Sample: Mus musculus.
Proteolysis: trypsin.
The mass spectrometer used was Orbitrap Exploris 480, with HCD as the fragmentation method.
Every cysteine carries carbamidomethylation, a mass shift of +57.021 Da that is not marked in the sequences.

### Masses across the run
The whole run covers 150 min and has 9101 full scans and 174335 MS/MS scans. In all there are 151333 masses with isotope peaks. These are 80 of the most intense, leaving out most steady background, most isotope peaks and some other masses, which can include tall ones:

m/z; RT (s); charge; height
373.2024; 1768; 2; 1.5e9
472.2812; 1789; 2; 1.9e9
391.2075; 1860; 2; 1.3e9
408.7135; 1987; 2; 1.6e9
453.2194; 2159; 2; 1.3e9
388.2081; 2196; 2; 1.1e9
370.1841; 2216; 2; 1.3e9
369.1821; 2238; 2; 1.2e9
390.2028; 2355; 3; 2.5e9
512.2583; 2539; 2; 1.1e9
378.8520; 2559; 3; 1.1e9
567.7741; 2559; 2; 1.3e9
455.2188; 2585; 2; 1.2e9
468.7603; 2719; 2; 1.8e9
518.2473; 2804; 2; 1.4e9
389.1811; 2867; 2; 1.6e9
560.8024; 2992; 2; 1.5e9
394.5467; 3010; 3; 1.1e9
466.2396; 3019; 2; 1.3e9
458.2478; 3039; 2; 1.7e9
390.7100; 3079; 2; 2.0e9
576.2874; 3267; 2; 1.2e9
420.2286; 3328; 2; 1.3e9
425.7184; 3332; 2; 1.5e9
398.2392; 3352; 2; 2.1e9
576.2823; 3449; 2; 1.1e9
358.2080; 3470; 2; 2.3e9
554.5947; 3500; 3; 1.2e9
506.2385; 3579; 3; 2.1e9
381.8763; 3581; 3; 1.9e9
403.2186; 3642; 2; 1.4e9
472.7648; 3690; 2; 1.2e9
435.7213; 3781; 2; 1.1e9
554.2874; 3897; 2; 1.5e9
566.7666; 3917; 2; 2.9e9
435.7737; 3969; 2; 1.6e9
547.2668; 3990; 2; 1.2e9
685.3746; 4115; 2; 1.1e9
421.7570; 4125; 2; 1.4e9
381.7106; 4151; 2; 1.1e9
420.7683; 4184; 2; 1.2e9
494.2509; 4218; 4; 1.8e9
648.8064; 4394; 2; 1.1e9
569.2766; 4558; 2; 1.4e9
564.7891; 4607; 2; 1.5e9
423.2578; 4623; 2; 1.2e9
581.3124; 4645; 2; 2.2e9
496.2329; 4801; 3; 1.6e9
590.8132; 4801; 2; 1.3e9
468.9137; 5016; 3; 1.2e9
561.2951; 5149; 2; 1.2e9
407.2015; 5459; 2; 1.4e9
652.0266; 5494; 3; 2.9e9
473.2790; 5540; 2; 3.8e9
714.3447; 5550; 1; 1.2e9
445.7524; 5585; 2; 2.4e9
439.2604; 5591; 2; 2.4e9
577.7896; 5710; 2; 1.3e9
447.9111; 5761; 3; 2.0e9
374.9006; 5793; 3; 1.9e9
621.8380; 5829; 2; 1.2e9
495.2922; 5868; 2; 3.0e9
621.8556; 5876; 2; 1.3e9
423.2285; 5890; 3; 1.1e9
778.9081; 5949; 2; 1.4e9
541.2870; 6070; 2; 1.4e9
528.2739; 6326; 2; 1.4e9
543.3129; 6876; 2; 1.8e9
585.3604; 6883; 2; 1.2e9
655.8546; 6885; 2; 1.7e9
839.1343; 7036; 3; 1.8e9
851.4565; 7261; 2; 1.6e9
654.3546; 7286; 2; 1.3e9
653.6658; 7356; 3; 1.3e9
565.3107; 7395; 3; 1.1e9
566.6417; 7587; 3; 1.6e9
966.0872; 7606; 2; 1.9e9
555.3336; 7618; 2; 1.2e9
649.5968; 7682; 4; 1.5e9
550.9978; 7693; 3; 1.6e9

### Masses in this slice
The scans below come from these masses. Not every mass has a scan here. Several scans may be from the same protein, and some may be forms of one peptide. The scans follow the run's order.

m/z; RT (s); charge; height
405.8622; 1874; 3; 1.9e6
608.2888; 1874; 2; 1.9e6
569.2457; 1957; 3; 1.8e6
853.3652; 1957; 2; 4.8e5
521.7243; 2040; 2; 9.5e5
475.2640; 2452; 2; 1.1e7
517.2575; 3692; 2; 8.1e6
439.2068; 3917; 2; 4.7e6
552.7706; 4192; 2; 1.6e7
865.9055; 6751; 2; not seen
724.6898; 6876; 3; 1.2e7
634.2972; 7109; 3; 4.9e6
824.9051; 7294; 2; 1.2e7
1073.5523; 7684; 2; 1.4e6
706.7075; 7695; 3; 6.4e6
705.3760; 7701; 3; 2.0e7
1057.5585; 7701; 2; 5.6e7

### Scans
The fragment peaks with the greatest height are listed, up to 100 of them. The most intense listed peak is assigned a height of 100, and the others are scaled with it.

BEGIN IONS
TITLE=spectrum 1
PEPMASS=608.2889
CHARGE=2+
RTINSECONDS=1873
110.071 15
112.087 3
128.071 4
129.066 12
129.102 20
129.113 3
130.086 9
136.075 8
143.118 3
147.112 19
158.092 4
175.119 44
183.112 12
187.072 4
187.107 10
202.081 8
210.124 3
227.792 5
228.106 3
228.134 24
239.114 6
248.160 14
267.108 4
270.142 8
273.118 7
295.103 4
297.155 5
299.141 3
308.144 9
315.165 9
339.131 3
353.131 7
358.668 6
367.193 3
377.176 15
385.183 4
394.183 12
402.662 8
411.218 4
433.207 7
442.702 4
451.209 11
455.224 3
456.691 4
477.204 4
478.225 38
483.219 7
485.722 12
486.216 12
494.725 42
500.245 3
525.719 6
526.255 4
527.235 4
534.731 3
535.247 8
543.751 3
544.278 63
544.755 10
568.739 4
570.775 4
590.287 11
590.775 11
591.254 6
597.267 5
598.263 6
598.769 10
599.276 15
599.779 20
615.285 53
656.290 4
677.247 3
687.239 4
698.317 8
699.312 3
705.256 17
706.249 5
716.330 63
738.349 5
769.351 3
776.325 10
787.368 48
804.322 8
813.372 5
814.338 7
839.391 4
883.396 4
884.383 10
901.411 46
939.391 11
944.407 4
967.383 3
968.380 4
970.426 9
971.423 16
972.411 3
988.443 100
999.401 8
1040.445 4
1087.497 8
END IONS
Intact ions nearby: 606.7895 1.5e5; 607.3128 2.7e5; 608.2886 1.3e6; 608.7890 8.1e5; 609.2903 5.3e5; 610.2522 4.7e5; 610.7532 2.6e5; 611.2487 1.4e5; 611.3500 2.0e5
Peak annotations: y1 = 175.12 | y3 = 377.18 | y4 = 478.23 | y5 = 615.29 | y6 = 716.33 | y6++ = 358.67 | y7 = 787.37 | y7++ = 394.18 | y8 = 901.41 | y8++ = 451.21 | y9 = 988.44 | y9++ = 494.73 | y10 = 1087.50 | b2 = 129.07 | b3 = 228.13 | b4 = 315.17 | b6 = 500.25 | b8 = 738.35 | b9 = 839.39 | y1-NH3 = 158.09 | y2-NH3 = 273.12 | y5-H2O = 597.27 | y5-NH3 = 598.26 | y6-H2O = 698.32 | y6-NH3 = 699.31 | y7-H2O = 769.35 | y7-H2O++ = 385.18 | y8-H2O = 883.40 | y8-NH3 = 884.38 | y9-H2O = 970.43 | y9-NH3 = 971.42 | y9-H2O++ = 485.72 | y9-NH3++ = 486.22 | y10-H2O++ = 535.25 | y11-H2O++ = 570.78 | b3-H2O = 210.12 | b4-H2O = 297.16 | b6-NH3 = 483.22 | precursor-H2O++ = 599.28 | precursor-NH3++ = 599.78 | int VS = 187.11 | int SN = 202.08 | int TH = 239.11 | H immonium = 110.07 | R-NH3 immonium = 112.09 | R immonium = 129.11
Plausible peptides:
  GAVSNATHTSDR, near certain, 99%

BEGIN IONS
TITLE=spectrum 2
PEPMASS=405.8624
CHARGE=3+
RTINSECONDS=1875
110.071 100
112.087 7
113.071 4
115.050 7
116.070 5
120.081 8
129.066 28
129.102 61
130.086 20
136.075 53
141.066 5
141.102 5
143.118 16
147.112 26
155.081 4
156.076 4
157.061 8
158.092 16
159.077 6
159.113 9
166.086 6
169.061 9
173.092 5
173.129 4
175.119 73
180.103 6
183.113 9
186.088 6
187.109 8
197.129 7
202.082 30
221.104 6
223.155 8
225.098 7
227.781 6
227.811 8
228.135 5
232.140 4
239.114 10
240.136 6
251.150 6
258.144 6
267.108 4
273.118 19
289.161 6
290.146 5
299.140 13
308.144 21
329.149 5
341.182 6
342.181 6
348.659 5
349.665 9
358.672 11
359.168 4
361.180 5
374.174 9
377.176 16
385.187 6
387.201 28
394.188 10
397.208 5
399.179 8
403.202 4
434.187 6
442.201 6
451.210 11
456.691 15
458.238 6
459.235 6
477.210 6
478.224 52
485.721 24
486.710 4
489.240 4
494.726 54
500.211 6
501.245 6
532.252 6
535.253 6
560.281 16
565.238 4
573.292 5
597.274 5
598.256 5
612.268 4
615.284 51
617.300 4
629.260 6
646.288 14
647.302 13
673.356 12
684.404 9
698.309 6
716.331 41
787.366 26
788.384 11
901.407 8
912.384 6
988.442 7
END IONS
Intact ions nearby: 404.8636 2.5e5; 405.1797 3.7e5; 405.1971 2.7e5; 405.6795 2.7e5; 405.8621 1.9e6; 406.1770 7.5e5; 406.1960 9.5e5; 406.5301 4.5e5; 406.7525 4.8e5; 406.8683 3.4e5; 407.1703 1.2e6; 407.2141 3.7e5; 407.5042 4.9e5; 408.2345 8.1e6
The same neutral mass as scan 1, in a different charge state and at about the same time. The peaks in common include scan 1's y6, y6++, y7, y7++, y8, y8++, y9 and y9++.
Peak annotations: y1 = 175.12 | y2 = 290.15 | y3 = 377.18 | y4 = 478.22 | y5 = 615.28 | y5++ = 308.14 | y6 = 716.33 | y6++ = 358.67 | y7 = 787.37 | y7++ = 394.19 | y8 = 901.41 | y8++ = 451.21 | y9 = 988.44 | y9++ = 494.73 | b2 = 129.07 | b3 = 228.14 | y1-NH3 = 158.09 | y2-NH3 = 273.12 | y3-H2O = 359.17 | y5-H2O = 597.27 | y5-NH3 = 598.26 | y5-H2O++ = 299.14 | y6-H2O++ = 349.67 | y7-H2O++ = 385.19 | y8-H2O++ = 442.20 | y9-H2O++ = 485.72 | y10-H2O++ = 535.25 | int AT-H2O = 155.08 | int VS-CO = 159.11 | int AT = 173.09 | int NA = 186.09 | int VS = 187.11 | int SN = 202.08 | int TH-H2O = 221.10 | int TH = 239.11 | int AVS-H2O = 240.14 | int AVS = 258.14 | H immonium = 110.07 | R-NH3 immonium = 112.09
Plausible peptides:
  GAVSNATHTSDR, near certain, 99%

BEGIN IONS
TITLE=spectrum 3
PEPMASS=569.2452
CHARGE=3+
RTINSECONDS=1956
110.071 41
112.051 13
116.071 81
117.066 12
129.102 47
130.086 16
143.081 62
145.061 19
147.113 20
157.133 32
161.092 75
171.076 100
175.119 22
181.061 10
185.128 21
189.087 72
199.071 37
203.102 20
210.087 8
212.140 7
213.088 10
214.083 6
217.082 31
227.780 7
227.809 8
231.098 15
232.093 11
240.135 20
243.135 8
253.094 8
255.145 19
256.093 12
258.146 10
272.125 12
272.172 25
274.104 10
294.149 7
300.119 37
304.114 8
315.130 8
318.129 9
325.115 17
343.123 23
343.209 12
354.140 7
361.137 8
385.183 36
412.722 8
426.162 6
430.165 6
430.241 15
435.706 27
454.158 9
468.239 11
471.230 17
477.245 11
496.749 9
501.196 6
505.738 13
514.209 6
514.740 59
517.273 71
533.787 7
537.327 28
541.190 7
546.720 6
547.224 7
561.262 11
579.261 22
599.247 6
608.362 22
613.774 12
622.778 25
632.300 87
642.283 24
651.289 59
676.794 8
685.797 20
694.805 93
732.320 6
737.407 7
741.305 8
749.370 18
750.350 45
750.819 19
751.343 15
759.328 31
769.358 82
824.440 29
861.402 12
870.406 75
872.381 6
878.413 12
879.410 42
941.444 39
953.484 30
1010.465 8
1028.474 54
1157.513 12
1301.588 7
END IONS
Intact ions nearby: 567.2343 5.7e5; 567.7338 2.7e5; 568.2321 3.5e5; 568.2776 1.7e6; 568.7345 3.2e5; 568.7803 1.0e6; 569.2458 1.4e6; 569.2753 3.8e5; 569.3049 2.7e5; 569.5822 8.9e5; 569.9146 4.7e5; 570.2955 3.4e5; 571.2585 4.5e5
Peak annotations: y1 = 175.12 | y2 = 272.17 | y3 = 343.21 | y4 = 430.24 | y5 = 517.27 | y6 = 632.30 | y7 = 769.36 | y7++ = 385.18 | y8 = 870.41 | y8++ = 435.71 | y9 = 941.44 | y9++ = 471.23 | y10 = 1028.47 | y10++ = 514.74 | y11 = 1157.51 | y11++ = 579.26 | y12++ = 622.78 | y13++ = 651.29 | y14++ = 694.81 | y15++ = 759.33 | b2 = 189.09 | b3 = 318.13 | y2-NH3 = 255.15 | y7-H2O = 751.34 | y10-H2O = 1010.47 | y10-H2O++ = 505.74 | y12-H2O++ = 613.77 | y13-H2O++ = 642.28 | y14-H2O++ = 685.80 | y15-NH3++ = 750.82 | b2-H2O = 171.08 | b3-H2O = 300.12 | a2 = 161.09 | int SG-CO = 117.07 | int SG = 145.06 | int ES-H2O = 199.07 | int TE-CO = 203.10 | int TE-H2O = 213.09 | int SGS-H2O = 214.08 | int ES = 217.08 | int TE = 231.10 | int SGS = 232.09 | int HD = 253.09 | int ESG-H2O = 256.09 | int ESG = 274.10 | int SES = 304.11 | int THD = 354.14 | int ESGS = 361.14 | H immonium = 110.07
Plausible peptides:
  STESGSESATHDSSAPR, near certain, 99%

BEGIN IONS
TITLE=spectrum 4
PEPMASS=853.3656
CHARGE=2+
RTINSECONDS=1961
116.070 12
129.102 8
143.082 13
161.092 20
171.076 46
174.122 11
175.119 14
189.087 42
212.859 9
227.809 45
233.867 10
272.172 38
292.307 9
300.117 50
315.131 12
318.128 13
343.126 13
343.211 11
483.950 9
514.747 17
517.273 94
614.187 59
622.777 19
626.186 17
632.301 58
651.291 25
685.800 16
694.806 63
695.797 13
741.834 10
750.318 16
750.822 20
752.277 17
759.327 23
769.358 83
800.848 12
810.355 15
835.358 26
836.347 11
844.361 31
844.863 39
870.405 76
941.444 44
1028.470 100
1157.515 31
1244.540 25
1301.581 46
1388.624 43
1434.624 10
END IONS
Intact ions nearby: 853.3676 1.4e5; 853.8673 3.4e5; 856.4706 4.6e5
Same neutral mass as scan 3, in a different charge state and at about the same time. Recurring here: scan 3's y9, y10, y10++, y11, y12++, y13++, y14++ and y15++.
Peak annotations: y1 = 175.12 | y2 = 272.17 | y3 = 343.21 | y5 = 517.27 | y6 = 632.30 | y7 = 769.36 | y8 = 870.41 | y9 = 941.44 | y10 = 1028.47 | y10++ = 514.75 | y11 = 1157.52 | y12 = 1244.54 | y12++ = 622.78 | y13 = 1301.58 | y13++ = 651.29 | y14 = 1388.62 | y14++ = 694.81 | y15++ = 759.33 | b2 = 189.09 | b3 = 318.13 | y14-H2O++ = 685.80 | y15-H2O++ = 750.32 | y15-NH3++ = 750.82 | y16-H2O++ = 800.85 | b2-H2O = 171.08 | b3-H2O = 300.12 | a2 = 161.09 | precursor-H2O++ = 844.36 | precursor-NH3++ = 844.86
Plausible peptides:
  STESGSESATHDSSAPR, near certain, 99%

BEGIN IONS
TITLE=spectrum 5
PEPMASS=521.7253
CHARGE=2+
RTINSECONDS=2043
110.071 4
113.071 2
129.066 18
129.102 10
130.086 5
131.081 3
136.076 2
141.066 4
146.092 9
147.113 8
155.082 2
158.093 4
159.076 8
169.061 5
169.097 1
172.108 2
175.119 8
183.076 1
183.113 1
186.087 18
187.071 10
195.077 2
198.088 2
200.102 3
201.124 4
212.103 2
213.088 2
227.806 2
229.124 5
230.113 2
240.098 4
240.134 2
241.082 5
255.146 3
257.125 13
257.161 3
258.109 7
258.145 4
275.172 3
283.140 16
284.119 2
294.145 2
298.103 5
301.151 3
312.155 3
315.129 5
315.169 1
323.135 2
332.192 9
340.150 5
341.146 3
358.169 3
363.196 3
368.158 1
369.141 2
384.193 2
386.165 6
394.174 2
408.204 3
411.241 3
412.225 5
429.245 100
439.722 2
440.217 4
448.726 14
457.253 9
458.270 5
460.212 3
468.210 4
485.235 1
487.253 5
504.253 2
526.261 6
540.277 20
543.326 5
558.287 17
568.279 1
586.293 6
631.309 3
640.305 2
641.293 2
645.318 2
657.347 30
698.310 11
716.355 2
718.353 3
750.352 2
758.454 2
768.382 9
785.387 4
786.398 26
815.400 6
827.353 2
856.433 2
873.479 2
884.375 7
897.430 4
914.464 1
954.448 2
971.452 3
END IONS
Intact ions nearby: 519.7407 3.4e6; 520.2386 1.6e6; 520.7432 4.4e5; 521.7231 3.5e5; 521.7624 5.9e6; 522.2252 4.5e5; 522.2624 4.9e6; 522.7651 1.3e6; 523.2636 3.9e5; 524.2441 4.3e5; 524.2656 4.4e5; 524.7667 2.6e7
Peak annotations: y1 = 175.12 | y3 = 363.20 | y4 = 526.26 | y5 = 641.29 | y6 = 698.31 | y7 = 827.35 | y8 = 884.38 | b2 = 159.08 | y1-NH3 = 158.09 | y6-NH3++ = 341.15 | b2-H2O = 141.07 | b3-H2O = 198.09 | a2 = 131.08 | Y immonium = 136.08
Plausible peptides:
  ASGEGDYSTR, very likely, 90%

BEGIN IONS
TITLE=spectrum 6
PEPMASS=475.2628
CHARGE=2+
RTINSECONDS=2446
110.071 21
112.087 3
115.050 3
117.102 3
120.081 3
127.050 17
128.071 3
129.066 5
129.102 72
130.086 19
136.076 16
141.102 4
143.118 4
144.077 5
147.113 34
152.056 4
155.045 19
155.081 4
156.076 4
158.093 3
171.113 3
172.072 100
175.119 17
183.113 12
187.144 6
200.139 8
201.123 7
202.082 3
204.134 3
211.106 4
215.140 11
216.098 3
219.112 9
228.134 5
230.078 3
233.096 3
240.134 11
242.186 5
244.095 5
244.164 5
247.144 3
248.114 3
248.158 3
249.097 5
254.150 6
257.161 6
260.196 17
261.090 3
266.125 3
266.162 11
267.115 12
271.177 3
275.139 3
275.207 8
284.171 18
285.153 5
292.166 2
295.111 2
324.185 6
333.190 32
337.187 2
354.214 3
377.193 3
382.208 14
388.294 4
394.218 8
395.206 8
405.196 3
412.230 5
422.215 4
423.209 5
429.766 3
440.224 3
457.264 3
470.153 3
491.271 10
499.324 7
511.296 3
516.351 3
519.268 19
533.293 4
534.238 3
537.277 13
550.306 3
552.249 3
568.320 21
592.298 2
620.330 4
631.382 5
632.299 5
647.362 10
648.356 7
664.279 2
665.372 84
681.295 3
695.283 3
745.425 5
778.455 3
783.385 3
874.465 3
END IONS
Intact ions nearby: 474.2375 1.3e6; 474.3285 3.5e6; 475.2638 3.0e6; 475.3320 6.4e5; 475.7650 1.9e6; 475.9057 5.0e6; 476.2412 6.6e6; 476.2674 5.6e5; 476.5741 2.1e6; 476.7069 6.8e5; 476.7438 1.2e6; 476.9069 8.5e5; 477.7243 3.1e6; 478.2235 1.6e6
Peak annotations: y1 = 147.11 | y2 = 284.17 | y3 = 412.23 | y4 = 511.30 | y5 = 568.32 | y6 = 665.37 | y6++ = 333.19 | y7 = 778.46 | b2 = 172.07 | b3 = 285.15 | b4 = 382.21 | y1-H2O = 129.10 | y1-NH3 = 130.09 | y2-H2O = 266.16 | y3-H2O = 394.22 | y3-NH3 = 395.21 | b2-NH3 = 155.05 | a2 = 144.08 | a3 = 257.16 | a4 = 354.21 | int PG = 155.08 | int NL-CO = 200.14 | int NL = 228.13 | int PGV = 254.15 | int QH = 266.13 | int GVQH = 422.22 | int PGVQH = 519.27 | H immonium = 110.07
Plausible peptides:
  GNLPGVQHK, near certain, 99%
Likely interfering peptide: KYMEENDQLKK (3+, m/z 475.91): y2 = 275.21 | b2 = 292.17 | y3 = 388.29 | b3 = 423.21 | y4 = 516.35 | b4 = 552.25 | b5 = 681.30 | y6 = 745.43 | y7 = 874.47

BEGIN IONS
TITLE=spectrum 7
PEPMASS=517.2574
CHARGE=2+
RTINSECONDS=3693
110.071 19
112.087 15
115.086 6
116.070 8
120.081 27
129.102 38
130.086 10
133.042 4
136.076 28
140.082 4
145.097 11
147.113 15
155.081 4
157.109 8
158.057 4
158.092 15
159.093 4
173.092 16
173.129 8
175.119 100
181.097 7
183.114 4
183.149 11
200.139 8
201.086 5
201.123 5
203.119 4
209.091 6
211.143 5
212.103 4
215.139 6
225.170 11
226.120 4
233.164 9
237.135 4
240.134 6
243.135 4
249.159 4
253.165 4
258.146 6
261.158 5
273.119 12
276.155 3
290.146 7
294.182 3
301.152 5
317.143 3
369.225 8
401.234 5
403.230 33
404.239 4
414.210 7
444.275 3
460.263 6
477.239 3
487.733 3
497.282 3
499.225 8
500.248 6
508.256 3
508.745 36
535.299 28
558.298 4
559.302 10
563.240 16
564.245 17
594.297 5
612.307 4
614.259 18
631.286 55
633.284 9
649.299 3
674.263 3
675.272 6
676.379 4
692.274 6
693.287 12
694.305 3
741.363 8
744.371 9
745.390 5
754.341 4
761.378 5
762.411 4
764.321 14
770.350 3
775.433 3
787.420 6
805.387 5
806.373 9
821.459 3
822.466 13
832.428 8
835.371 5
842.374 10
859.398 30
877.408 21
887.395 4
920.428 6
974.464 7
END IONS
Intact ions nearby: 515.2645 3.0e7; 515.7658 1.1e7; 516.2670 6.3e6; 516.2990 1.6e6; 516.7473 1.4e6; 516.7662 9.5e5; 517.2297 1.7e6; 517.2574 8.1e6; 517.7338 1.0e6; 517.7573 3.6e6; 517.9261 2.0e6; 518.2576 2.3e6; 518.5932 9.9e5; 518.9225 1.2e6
Peak annotations: y1 = 175.12 | y2 = 290.15 | y3 = 403.23 | y5 = 633.28 | y5++ = 317.14 | y6 = 764.32 | y7 = 877.41 | b3 = 401.23 | b5 = 631.29 | b6 = 744.37 | b7 = 859.40 | y1-H2O = 157.11 | y1-NH3 = 158.09 | y2-NH3 = 273.12 | y4-H2O = 500.25 | b2-NH3 = 253.17 | b5-NH3 = 614.26 | b7-NH3 = 842.37 | precursor-H2O++ = 508.26 | precursor-NH3++ = 508.75 | R-NH3 immonium = 112.09
Plausible peptides:
  RLMDDLDR, near certain, 99%

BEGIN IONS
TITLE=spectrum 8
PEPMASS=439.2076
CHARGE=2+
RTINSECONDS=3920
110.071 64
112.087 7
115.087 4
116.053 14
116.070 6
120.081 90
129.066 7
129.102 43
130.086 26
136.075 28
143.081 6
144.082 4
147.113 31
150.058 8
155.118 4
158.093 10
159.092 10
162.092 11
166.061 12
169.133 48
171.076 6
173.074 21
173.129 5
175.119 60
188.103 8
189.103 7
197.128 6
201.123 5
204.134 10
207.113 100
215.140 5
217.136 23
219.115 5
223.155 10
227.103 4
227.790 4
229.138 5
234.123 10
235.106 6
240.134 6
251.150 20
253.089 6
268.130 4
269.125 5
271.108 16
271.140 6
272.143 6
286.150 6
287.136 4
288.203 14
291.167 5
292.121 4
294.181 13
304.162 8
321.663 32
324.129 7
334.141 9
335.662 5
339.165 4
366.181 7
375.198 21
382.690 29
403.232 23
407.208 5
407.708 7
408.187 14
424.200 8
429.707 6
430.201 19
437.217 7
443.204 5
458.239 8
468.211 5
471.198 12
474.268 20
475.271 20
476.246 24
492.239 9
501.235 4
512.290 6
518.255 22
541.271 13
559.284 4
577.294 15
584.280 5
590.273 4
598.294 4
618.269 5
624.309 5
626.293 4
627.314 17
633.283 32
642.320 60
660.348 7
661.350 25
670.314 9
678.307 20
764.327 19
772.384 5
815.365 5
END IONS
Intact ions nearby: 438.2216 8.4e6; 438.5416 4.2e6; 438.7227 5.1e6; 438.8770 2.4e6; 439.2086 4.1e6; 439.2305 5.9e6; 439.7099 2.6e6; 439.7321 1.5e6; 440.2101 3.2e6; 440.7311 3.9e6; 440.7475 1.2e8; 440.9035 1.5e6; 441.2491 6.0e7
Against scan 7, this peptide measures about 156.10 Da lighter. The peaks in common include that scan's y1, y3, y5 and y6.
Peak annotations: y1 = 175.12 | y3 = 403.23 | y4 = 518.26 | y5 = 633.28 | y6 = 764.33 | y1-NH3 = 158.09 | y4-NH3 = 501.24 | a2 = 217.14 | precursor-H2O++ = 430.20 | R-NH3 immonium = 112.09
Plausible peptides:
  LMDDLDR, very likely, 85%
  MIDDEVR, long shot, 5%
Likely interfering peptide: LHDAFFK (2+, m/z 439.23): y1 = 147.11 | b2 = 251.15 | y2 = 294.18 | b4 = 437.22 | y4 = 512.29 | b5 = 584.28 | y5 = 627.31

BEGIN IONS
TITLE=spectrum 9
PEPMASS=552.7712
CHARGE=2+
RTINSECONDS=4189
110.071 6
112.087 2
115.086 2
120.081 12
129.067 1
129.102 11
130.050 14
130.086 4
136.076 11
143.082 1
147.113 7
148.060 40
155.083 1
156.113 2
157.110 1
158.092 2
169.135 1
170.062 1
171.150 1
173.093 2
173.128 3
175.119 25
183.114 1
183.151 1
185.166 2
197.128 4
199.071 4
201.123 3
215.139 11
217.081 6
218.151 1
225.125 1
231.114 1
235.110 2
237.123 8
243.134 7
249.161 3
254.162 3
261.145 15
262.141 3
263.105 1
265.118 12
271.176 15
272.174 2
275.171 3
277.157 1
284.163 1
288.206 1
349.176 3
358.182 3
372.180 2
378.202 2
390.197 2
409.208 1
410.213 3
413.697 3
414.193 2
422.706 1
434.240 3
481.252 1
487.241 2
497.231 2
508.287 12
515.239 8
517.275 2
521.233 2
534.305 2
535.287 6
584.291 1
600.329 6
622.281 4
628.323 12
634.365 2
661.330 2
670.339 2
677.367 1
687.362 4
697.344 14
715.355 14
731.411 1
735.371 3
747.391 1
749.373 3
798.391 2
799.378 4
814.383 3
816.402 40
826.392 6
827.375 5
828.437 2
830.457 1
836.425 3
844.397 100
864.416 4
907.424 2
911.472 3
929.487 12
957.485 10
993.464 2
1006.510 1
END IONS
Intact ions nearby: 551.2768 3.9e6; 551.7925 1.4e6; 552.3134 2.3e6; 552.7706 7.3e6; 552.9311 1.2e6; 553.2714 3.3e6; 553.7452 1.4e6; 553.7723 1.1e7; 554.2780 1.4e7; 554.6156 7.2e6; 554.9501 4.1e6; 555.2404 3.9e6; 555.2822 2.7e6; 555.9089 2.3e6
Peak annotations: y1 = 148.06 | y2 = 261.15 | b2 = 254.16 | b3 = 414.19 | b4 = 515.24 | b5 = 628.32 | b6 = 715.36 | b6++ = 358.18 | b7 = 844.40 | b7++ = 422.71 | b8 = 957.49 | y1-H2O = 130.05 | y2-H2O = 243.13 | y3-H2O = 372.18 | b4-H2O = 497.23 | b6-H2O = 697.34 | b6-H2O++ = 349.18 | b7-H2O = 826.39 | b7-NH3 = 827.38 | b7-H2O++ = 413.70 | a4 = 487.24 | a5 = 600.33 | a6 = 687.36 | a7 = 816.40 | a8 = 929.49 | int LS-CO = 173.13 | int LS-H2O = 183.11 | int TL-H2O = 197.13 | int SE-H2O = 199.07 | int LS = 201.12 | int TL = 215.14 | int SE = 217.08 | R-NH3 immonium = 112.09
Plausible peptides:
  RPCTLSELE, near certain, 99%

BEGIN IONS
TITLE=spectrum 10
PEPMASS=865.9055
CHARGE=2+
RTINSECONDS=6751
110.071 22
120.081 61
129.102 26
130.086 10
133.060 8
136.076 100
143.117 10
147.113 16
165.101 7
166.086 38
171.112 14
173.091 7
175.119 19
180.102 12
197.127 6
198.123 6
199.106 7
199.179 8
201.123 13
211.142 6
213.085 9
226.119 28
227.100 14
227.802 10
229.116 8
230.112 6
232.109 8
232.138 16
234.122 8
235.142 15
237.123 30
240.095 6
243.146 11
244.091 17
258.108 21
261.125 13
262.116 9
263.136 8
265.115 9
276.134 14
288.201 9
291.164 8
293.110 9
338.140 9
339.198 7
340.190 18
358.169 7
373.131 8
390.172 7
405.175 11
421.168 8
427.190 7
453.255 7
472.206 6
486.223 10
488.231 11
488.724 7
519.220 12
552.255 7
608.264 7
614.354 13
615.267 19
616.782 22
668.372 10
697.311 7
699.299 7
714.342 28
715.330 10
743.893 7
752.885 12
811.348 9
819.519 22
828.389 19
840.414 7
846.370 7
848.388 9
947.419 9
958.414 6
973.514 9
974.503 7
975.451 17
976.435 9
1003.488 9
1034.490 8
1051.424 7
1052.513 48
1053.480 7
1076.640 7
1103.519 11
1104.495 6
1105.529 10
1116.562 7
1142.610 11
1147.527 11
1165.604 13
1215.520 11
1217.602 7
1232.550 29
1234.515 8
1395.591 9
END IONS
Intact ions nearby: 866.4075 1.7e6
Peak annotations: y1 = 166.09 | y2 = 237.12 | b2 = 243.15 | b3 = 358.17 | b4 = 486.22 | b5 = 615.27 | b6 = 714.34 | b7 = 828.39 | b8 = 975.45 | b8++ = 488.23 | b9 = 1103.52 | b9++ = 552.26 | b10 = 1232.55 | b10++ = 616.78 | b11 = 1395.59 | b2-NH3 = 226.12 | b6-NH3 = 697.31 | b7-NH3 = 811.35 | b8-NH3 = 958.41 | b10-NH3 = 1215.52 | b10-NH3++ = 608.26 | int FQE = 405.18 | int QEY = 421.17 | int DQEV = 472.21 | int NFQE = 519.22 | F immonium = 120.08 | Y immonium = 136.08
Plausible peptides:
  NKDQEVNFQEYVAF, near certain, 99%

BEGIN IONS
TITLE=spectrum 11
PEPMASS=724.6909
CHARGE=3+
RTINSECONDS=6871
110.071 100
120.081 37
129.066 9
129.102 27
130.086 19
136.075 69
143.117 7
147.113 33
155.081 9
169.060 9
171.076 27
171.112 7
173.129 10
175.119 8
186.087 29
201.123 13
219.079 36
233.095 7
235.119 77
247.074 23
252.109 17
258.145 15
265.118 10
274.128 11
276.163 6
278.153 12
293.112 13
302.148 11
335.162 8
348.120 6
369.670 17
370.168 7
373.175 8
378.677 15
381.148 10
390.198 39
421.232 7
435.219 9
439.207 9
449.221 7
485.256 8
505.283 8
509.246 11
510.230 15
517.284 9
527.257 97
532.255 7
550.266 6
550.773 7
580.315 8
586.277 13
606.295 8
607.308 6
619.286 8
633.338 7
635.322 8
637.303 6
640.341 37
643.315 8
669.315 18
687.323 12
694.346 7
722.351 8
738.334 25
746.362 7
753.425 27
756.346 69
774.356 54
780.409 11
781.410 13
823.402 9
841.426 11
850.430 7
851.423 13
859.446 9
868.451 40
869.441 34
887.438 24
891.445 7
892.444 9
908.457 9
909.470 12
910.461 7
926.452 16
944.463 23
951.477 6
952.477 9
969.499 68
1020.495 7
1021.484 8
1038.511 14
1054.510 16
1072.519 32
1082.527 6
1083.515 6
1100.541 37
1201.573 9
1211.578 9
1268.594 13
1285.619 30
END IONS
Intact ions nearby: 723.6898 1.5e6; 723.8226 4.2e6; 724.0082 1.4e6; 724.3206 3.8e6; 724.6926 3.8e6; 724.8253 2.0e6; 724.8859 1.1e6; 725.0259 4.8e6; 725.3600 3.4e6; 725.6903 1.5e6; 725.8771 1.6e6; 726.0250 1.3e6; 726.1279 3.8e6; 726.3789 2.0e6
Peak annotations: y1 = 147.11 | y3 = 390.20 | y4 = 527.26 | y5 = 640.34 | y6 = 753.43 | y7 = 868.45 | y8 = 969.50 | y8++ = 485.26 | y9 = 1100.54 | y9++ = 550.77 | y11 = 1285.62 | y11++ = 643.32 | b2 = 235.12 | b4 = 439.21 | b5 = 586.28 | b6 = 687.32 | b7 = 774.36 | b8 = 887.44 | b9 = 944.46 | b10 = 1072.52 | b15++ = 823.40 | y1-H2O = 129.10 | y1-NH3 = 130.09 | y2-H2O = 258.15 | y3-NH3 = 373.18 | y4-H2O = 509.25 | y4-NH3 = 510.23 | y7-NH3 = 851.42 | y8-NH3 = 952.48 | y9-H2O = 1082.53 | y9-NH3 = 1083.52 | y10-NH3 = 1211.58 | y10-NH3++ = 606.30 | y11-NH3 = 1268.59 | b3-H2O = 274.13 | b6-H2O = 669.32 | b6-H2O++ = 335.16 | b7-H2O = 756.35 | b7-H2O++ = 378.68 | b8-H2O++ = 435.22 | b9-H2O = 926.45 | b10-H2O = 1054.51 | a7 = 746.36 | a8 = 859.45 | int IG-CO = 143.12 | int PG = 155.08 | int IG = 171.11 | int SI-CO = 173.13 | int GQ = 186.09 | int SI = 201.12 | int MT = 233.10 | int HN = 252.11 | int PGF = 302.15 | int MTD = 348.12 | int HNE = 381.15 | int PGFF = 449.22 | int PGFFT = 550.27 | H immonium = 110.07 | F immonium = 120.08
Plausible peptides:
  HPGFFTSIGQMTDLIHNEK, near certain, 99%

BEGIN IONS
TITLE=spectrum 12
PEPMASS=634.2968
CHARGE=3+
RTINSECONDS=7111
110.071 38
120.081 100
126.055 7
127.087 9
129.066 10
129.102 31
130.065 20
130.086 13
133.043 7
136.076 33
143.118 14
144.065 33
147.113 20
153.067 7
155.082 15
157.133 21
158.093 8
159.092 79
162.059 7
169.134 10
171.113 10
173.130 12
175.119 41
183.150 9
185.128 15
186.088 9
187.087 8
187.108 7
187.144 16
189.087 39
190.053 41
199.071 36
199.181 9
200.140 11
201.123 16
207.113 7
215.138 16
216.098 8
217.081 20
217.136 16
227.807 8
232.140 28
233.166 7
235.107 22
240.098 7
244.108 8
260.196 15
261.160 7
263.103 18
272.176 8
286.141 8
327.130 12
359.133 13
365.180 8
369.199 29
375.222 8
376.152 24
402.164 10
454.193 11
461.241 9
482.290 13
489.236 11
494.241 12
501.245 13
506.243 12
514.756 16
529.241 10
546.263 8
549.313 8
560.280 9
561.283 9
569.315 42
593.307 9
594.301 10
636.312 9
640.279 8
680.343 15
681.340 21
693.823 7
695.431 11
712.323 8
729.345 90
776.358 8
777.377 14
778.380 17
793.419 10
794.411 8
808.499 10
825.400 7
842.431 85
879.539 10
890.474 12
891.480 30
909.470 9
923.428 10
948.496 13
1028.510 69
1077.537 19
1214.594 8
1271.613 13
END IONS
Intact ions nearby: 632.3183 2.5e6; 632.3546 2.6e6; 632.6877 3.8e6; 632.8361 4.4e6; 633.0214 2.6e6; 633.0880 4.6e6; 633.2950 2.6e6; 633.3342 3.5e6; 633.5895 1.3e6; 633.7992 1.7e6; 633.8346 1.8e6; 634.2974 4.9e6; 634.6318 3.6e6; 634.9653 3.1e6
Peak annotations: y1 = 175.12 | y2 = 232.14 | y3 = 369.20 | y4 = 482.29 | y5 = 569.32 | y6 = 729.35 | y6++ = 365.18 | y7 = 842.43 | y8 = 1028.51 | y8++ = 514.76 | y9 = 1214.59 | y10 = 1271.61 | y10++ = 636.31 | y11++ = 693.82 | b2 = 217.08 | b4 = 402.16 | y1-NH3 = 158.09 | y6-NH3 = 712.32 | y7-NH3 = 825.40 | y8-NH3++ = 506.24 | b2-H2O = 199.07 | b3-H2O = 327.13 | a2 = 189.09 | int GL-CO = 143.12 | int GL = 171.11 | int SL-CO = 173.13 | int QG = 186.09 | int SL = 201.12 | int GW = 244.11 | int GLD = 286.14 | int DGW = 359.13 | H immonium = 110.07 | C(cam) immonium = 133.04 | W immonium = 159.09
Plausible peptides:
  DTQGLDGWWLCSLHGR, near certain, 99%

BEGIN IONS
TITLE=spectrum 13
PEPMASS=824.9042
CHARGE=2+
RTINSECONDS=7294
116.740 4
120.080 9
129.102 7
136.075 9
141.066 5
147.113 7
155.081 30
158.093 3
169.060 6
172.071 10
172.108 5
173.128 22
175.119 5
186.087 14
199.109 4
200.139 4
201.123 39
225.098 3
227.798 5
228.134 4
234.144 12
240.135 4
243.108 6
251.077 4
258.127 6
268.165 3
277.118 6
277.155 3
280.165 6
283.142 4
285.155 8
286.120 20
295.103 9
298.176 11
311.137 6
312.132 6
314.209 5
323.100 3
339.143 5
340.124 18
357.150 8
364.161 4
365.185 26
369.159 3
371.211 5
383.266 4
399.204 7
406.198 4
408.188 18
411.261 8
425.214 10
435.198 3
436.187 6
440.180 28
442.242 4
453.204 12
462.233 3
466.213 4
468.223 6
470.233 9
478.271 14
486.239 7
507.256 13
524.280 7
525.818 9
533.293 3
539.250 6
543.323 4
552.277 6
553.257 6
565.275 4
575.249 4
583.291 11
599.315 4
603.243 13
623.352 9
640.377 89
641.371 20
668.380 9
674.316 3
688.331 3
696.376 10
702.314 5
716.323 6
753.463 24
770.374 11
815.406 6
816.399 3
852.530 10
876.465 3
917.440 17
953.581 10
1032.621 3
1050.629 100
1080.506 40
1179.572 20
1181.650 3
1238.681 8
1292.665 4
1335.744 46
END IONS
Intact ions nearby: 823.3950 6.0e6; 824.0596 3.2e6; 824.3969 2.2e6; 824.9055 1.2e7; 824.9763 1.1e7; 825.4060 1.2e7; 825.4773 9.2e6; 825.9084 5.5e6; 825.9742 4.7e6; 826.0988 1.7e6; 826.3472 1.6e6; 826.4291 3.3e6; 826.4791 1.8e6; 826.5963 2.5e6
Peak annotations: y1 = 147.11 | y2 = 234.14 | y3 = 365.19 | y4 = 478.27 | y6 = 770.37 | y7 = 917.44 | y8 = 1080.51 | y9 = 1179.57 | y10 = 1292.67 | b2 = 186.09 | b3 = 243.11 | b4 = 357.15 | b5 = 470.23 | y1-H2O = 129.10 | b2-NH3 = 169.06 | b3-H2O = 225.10 | b4-H2O = 339.14 | b4-NH3 = 340.12 | b5-NH3 = 453.20 | b6-NH3 = 552.28 | a2 = 158.09 | a5 = 442.24 | precursor-NH3++ = 816.40 | int GNL = 285.16 | int EYI = 406.20 | int YFE = 440.18 | int VYFE = 539.25 | int YFEY = 603.24 | F immonium = 120.08 | Y immonium = 136.08
Plausible peptides:
  ANGNLVYFEYIMSK, near certain, 99%
Likely interfering peptide: TVIPGMPTVIPPGLTR (2+, m/z 824.98): y1 = 175.12 | b2 = 201.12 | b3 = 314.21 | b4 = 411.26 | y5 = 543.32 | y6 = 640.38 | b7 = 696.38 | y7 = 753.46 | y8 = 852.53 | y9 = 953.58 | y10 = 1050.63 | y13 = 1335.74

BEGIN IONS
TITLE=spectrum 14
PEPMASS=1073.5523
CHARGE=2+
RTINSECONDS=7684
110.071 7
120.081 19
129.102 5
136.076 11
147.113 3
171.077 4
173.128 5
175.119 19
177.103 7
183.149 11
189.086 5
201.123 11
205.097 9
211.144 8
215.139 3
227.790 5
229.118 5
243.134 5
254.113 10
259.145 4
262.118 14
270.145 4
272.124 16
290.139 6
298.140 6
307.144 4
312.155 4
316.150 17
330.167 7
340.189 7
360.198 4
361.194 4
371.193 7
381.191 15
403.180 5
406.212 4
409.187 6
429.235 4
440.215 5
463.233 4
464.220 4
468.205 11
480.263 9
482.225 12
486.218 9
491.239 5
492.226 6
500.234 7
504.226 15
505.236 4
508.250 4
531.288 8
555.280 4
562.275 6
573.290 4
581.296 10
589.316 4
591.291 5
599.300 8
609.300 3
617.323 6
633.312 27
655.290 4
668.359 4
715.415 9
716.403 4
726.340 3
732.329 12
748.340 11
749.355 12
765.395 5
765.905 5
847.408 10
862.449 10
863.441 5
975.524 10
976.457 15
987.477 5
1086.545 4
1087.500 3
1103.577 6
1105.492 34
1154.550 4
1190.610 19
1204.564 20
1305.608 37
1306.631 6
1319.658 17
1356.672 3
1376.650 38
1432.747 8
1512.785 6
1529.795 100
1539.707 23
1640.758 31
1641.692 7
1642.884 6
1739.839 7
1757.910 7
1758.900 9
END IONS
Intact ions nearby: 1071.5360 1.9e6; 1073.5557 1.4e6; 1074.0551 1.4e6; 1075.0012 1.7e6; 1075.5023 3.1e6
Peak annotations: y1 = 175.12 | y4 = 531.29 | y5 = 749.36 | y6 = 862.45 | y7 = 975.52 | y8 = 1103.58 | y9 = 1190.61 | y10 = 1319.66 | y11 = 1432.75 | y12 = 1529.80 | y12++ = 765.40 | y13 = 1642.88 | y14 = 1757.91 | b2 = 189.09 | b3 = 290.14 | b5 = 504.23 | b6 = 617.32 | y5-NH3 = 732.33 | y8-NH3 = 1086.55 | y12-NH3 = 1512.79 | b2-H2O = 171.08 | b3-H2O = 272.12 | b4-H2O = 371.19 | b5-H2O = 486.22 | b6-H2O = 599.30 | b11-NH3 = 1154.55 | a6 = 589.32 | int TVD-H2O = 298.14 | int IES-H2O = 312.16 | int TVD = 316.15 | int IES = 330.17 | int PIE = 340.19 | int STVD = 403.18 | int TVDL = 429.24 | int PIESQ = 555.28 | int PIESQL = 668.36 | y14 isotope = 1758.90
Plausible peptides:
  TSTVDLPIESQLLW[Dioxidation]QLDR, very likely, 90%

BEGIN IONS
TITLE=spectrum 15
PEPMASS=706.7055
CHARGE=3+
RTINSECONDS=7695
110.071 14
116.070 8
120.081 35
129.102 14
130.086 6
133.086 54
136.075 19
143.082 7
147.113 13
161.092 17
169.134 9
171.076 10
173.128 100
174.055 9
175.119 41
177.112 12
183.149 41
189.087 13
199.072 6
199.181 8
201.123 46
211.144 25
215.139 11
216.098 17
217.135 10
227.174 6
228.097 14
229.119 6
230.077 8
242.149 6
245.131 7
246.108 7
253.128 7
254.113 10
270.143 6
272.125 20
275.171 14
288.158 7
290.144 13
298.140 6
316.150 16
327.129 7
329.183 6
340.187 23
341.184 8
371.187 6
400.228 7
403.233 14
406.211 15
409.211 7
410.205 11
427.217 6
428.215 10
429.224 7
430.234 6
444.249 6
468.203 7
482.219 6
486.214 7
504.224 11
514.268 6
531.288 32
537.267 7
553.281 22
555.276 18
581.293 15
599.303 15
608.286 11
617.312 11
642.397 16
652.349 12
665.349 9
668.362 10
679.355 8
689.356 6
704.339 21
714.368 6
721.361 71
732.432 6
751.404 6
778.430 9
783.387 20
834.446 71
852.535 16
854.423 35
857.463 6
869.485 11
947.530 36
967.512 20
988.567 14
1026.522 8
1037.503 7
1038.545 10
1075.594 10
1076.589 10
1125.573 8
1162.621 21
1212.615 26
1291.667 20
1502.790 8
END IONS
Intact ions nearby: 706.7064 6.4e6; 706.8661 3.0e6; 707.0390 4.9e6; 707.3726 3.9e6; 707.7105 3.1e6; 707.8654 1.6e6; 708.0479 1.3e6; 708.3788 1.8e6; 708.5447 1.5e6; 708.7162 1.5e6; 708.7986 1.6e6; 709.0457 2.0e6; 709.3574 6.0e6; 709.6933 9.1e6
Against scan 14, the neutral mass is about 28.00 Da lighter. Shared peaks include scan 14's b2, b5, b6, y1 and y4. Moved by the same mass: scan 14's y5 to 721.36, y6 to 834.45, y7 to 947.53, y8 to 1075.59, y9 to 1162.62.
Peak annotations: y1 = 175.12 | y2 = 290.14 | y3 = 403.23 | y4 = 531.29 | y5 = 721.36 | y6 = 834.45 | y7 = 947.53 | y8 = 1075.59 | y9 = 1162.62 | y10 = 1291.67 | y12++ = 751.40 | b2 = 189.09 | b5 = 504.22 | b6 = 617.31 | b7 = 714.37 | y5-NH3 = 704.34 | y6-NH3++ = 409.21 | b2-H2O = 171.08 | b3-H2O = 272.13 | b5-H2O = 486.21 | b6-H2O = 599.30 | a2 = 161.09 | int STV-H2O = 270.14 | int STV = 288.16 | int TVD-H2O = 298.14 | int TVD = 316.15 | int SQL = 329.18 | int PIE = 340.19 | int PIES = 427.22 | int PIESQ = 555.28 | int PIESQL = 668.36 | y8 isotope = 1076.59
Plausible peptides:
  TSTVDLPIESQLLW[Trp->Kynurenin]QLDR, very likely, 90%

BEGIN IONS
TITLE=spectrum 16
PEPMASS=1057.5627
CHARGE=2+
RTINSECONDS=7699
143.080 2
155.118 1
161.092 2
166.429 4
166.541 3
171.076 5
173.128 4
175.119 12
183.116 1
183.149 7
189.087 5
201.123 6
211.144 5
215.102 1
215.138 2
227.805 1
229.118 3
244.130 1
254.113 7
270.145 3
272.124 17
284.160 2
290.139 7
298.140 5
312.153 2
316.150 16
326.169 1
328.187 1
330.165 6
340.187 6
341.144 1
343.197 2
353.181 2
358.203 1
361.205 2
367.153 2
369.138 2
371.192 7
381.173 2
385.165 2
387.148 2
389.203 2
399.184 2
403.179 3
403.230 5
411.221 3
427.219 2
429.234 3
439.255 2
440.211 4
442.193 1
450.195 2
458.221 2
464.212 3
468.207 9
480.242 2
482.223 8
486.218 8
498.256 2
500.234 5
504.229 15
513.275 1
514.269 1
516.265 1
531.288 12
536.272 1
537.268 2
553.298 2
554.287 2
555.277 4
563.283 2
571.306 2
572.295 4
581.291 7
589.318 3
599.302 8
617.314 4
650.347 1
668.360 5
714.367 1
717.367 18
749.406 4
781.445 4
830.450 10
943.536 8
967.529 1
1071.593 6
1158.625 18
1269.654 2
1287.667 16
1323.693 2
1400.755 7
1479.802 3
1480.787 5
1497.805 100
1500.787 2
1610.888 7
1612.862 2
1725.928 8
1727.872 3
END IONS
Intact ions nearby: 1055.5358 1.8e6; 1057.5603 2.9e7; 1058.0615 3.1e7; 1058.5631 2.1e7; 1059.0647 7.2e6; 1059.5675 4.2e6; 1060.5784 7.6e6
Compared with scan 15, this peptide measures about 3.98 Da lighter. Shared peaks include scan 15's b2, b5, b6, b7, y1, y3 and y4. Moved by the same mass: scan 15's y5 to 717.37, y6 to 830.45, y7 to 943.54, y8 to 1071.59, y9 to 1158.63.
Peak annotations: y1 = 175.12 | y3 = 403.23 | y4 = 531.29 | y5 = 717.37 | y6 = 830.45 | y7 = 943.54 | y8 = 1071.59 | y9 = 1158.63 | y10 = 1287.67 | y11 = 1400.76 | y12 = 1497.81 | y12++ = 749.41 | y13 = 1610.89 | y14 = 1725.93 | b2 = 189.09 | b4 = 389.20 | b5 = 504.23 | b6 = 617.31 | b7 = 714.37 | y4-H2O = 513.28 | y9-NH3++ = 571.31 | y10-H2O = 1269.65 | y12-H2O = 1479.80 | y12-NH3 = 1480.79 | b2-H2O = 171.08 | b3-H2O = 272.12 | b4-H2O = 371.19 | b5-H2O = 486.22 | b6-H2O = 599.30 | a2 = 161.09 | a4 = 361.21 | a6 = 589.32 | int TV-CO = 173.13 | int LP-CO = 183.15 | int TV = 201.12 | int LP = 211.14 | int VD = 215.10 | int DL = 229.12 | int TVD-H2O = 298.14 | int IES-H2O = 312.15 | int TVD = 316.15 | int DLP = 326.17 | int VDL = 328.19 | int IES = 330.17 | int PIE = 340.19 | int STVD = 403.18 | int PIES = 427.22 | int TVDL = 429.23 | int DLPI = 439.26 | int IESQ = 458.22 | int PIESQ = 555.28 | int PIESQL = 668.36
Plausible peptides:
  TSTVDLPIESQLLWQLDR, near certain, 99%

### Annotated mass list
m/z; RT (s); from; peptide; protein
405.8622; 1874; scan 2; GAVSNATHTSDR; Bcar1
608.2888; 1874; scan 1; GAVSNATHTSDR; Bcar1
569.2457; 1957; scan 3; STESGSESATHDSSAPR; Mrps28
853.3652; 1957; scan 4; STESGSESATHDSSAPR; Mrps28
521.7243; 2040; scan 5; ASGEGDYSTR; P4ha1
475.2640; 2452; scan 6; GNLPGVQHK; P4ha1
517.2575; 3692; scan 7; RLMDDLDR; S100a6
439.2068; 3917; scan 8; LMDDLDR; S100a6
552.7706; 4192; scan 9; RPCTLSELE; P4ha1
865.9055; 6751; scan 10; NKDQEVNFQEYVAF; S100a6
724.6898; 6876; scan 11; HPGFFTSIGQMTDLIHNEK; P4ha1
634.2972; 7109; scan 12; DTQGLDGWWLCSLHGR; Bcar1
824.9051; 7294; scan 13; ANGNLVYFEYIMSK; P4ha1
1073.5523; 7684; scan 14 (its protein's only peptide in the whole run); TSTVDLPIESQLLW[Dioxidation]QLDR; Hspa4 (rests on one peptide)
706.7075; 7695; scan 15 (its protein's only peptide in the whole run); TSTVDLPIESQLLW[Trp->Kynurenin]QLDR; Hspa4 (rests on one peptide)
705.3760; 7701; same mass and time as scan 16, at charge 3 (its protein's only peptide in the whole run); TSTVDLPIESQLLWQLDR; Hspa4 (rests on one peptide)
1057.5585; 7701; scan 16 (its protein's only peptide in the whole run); TSTVDLPIESQLLWQLDR; Hspa4 (rests on one peptide)

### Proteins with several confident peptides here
- Scans 1, 2 and 12: 2 peptides of Breast cancer anti-estrogen resistance protein 1 (Bcar1, Q61140). These scans cover residues 36-51 and 528-539 of its 874 residues.
- Scans 5, 6, 9, 11 and 13: 5 peptides of Prolyl 4-hydroxylase subunit alpha-1 (P4ha1, Q60715). These scans cover residues 18-36, 151-159, 241-254, 490-499 and 526-534 of its 534 residues.
- Scans 7, 8 and 10: 3 peptides of Protein S100-A6 (S100a6, P14069). These scans cover residues 55-76 of its 89 residues.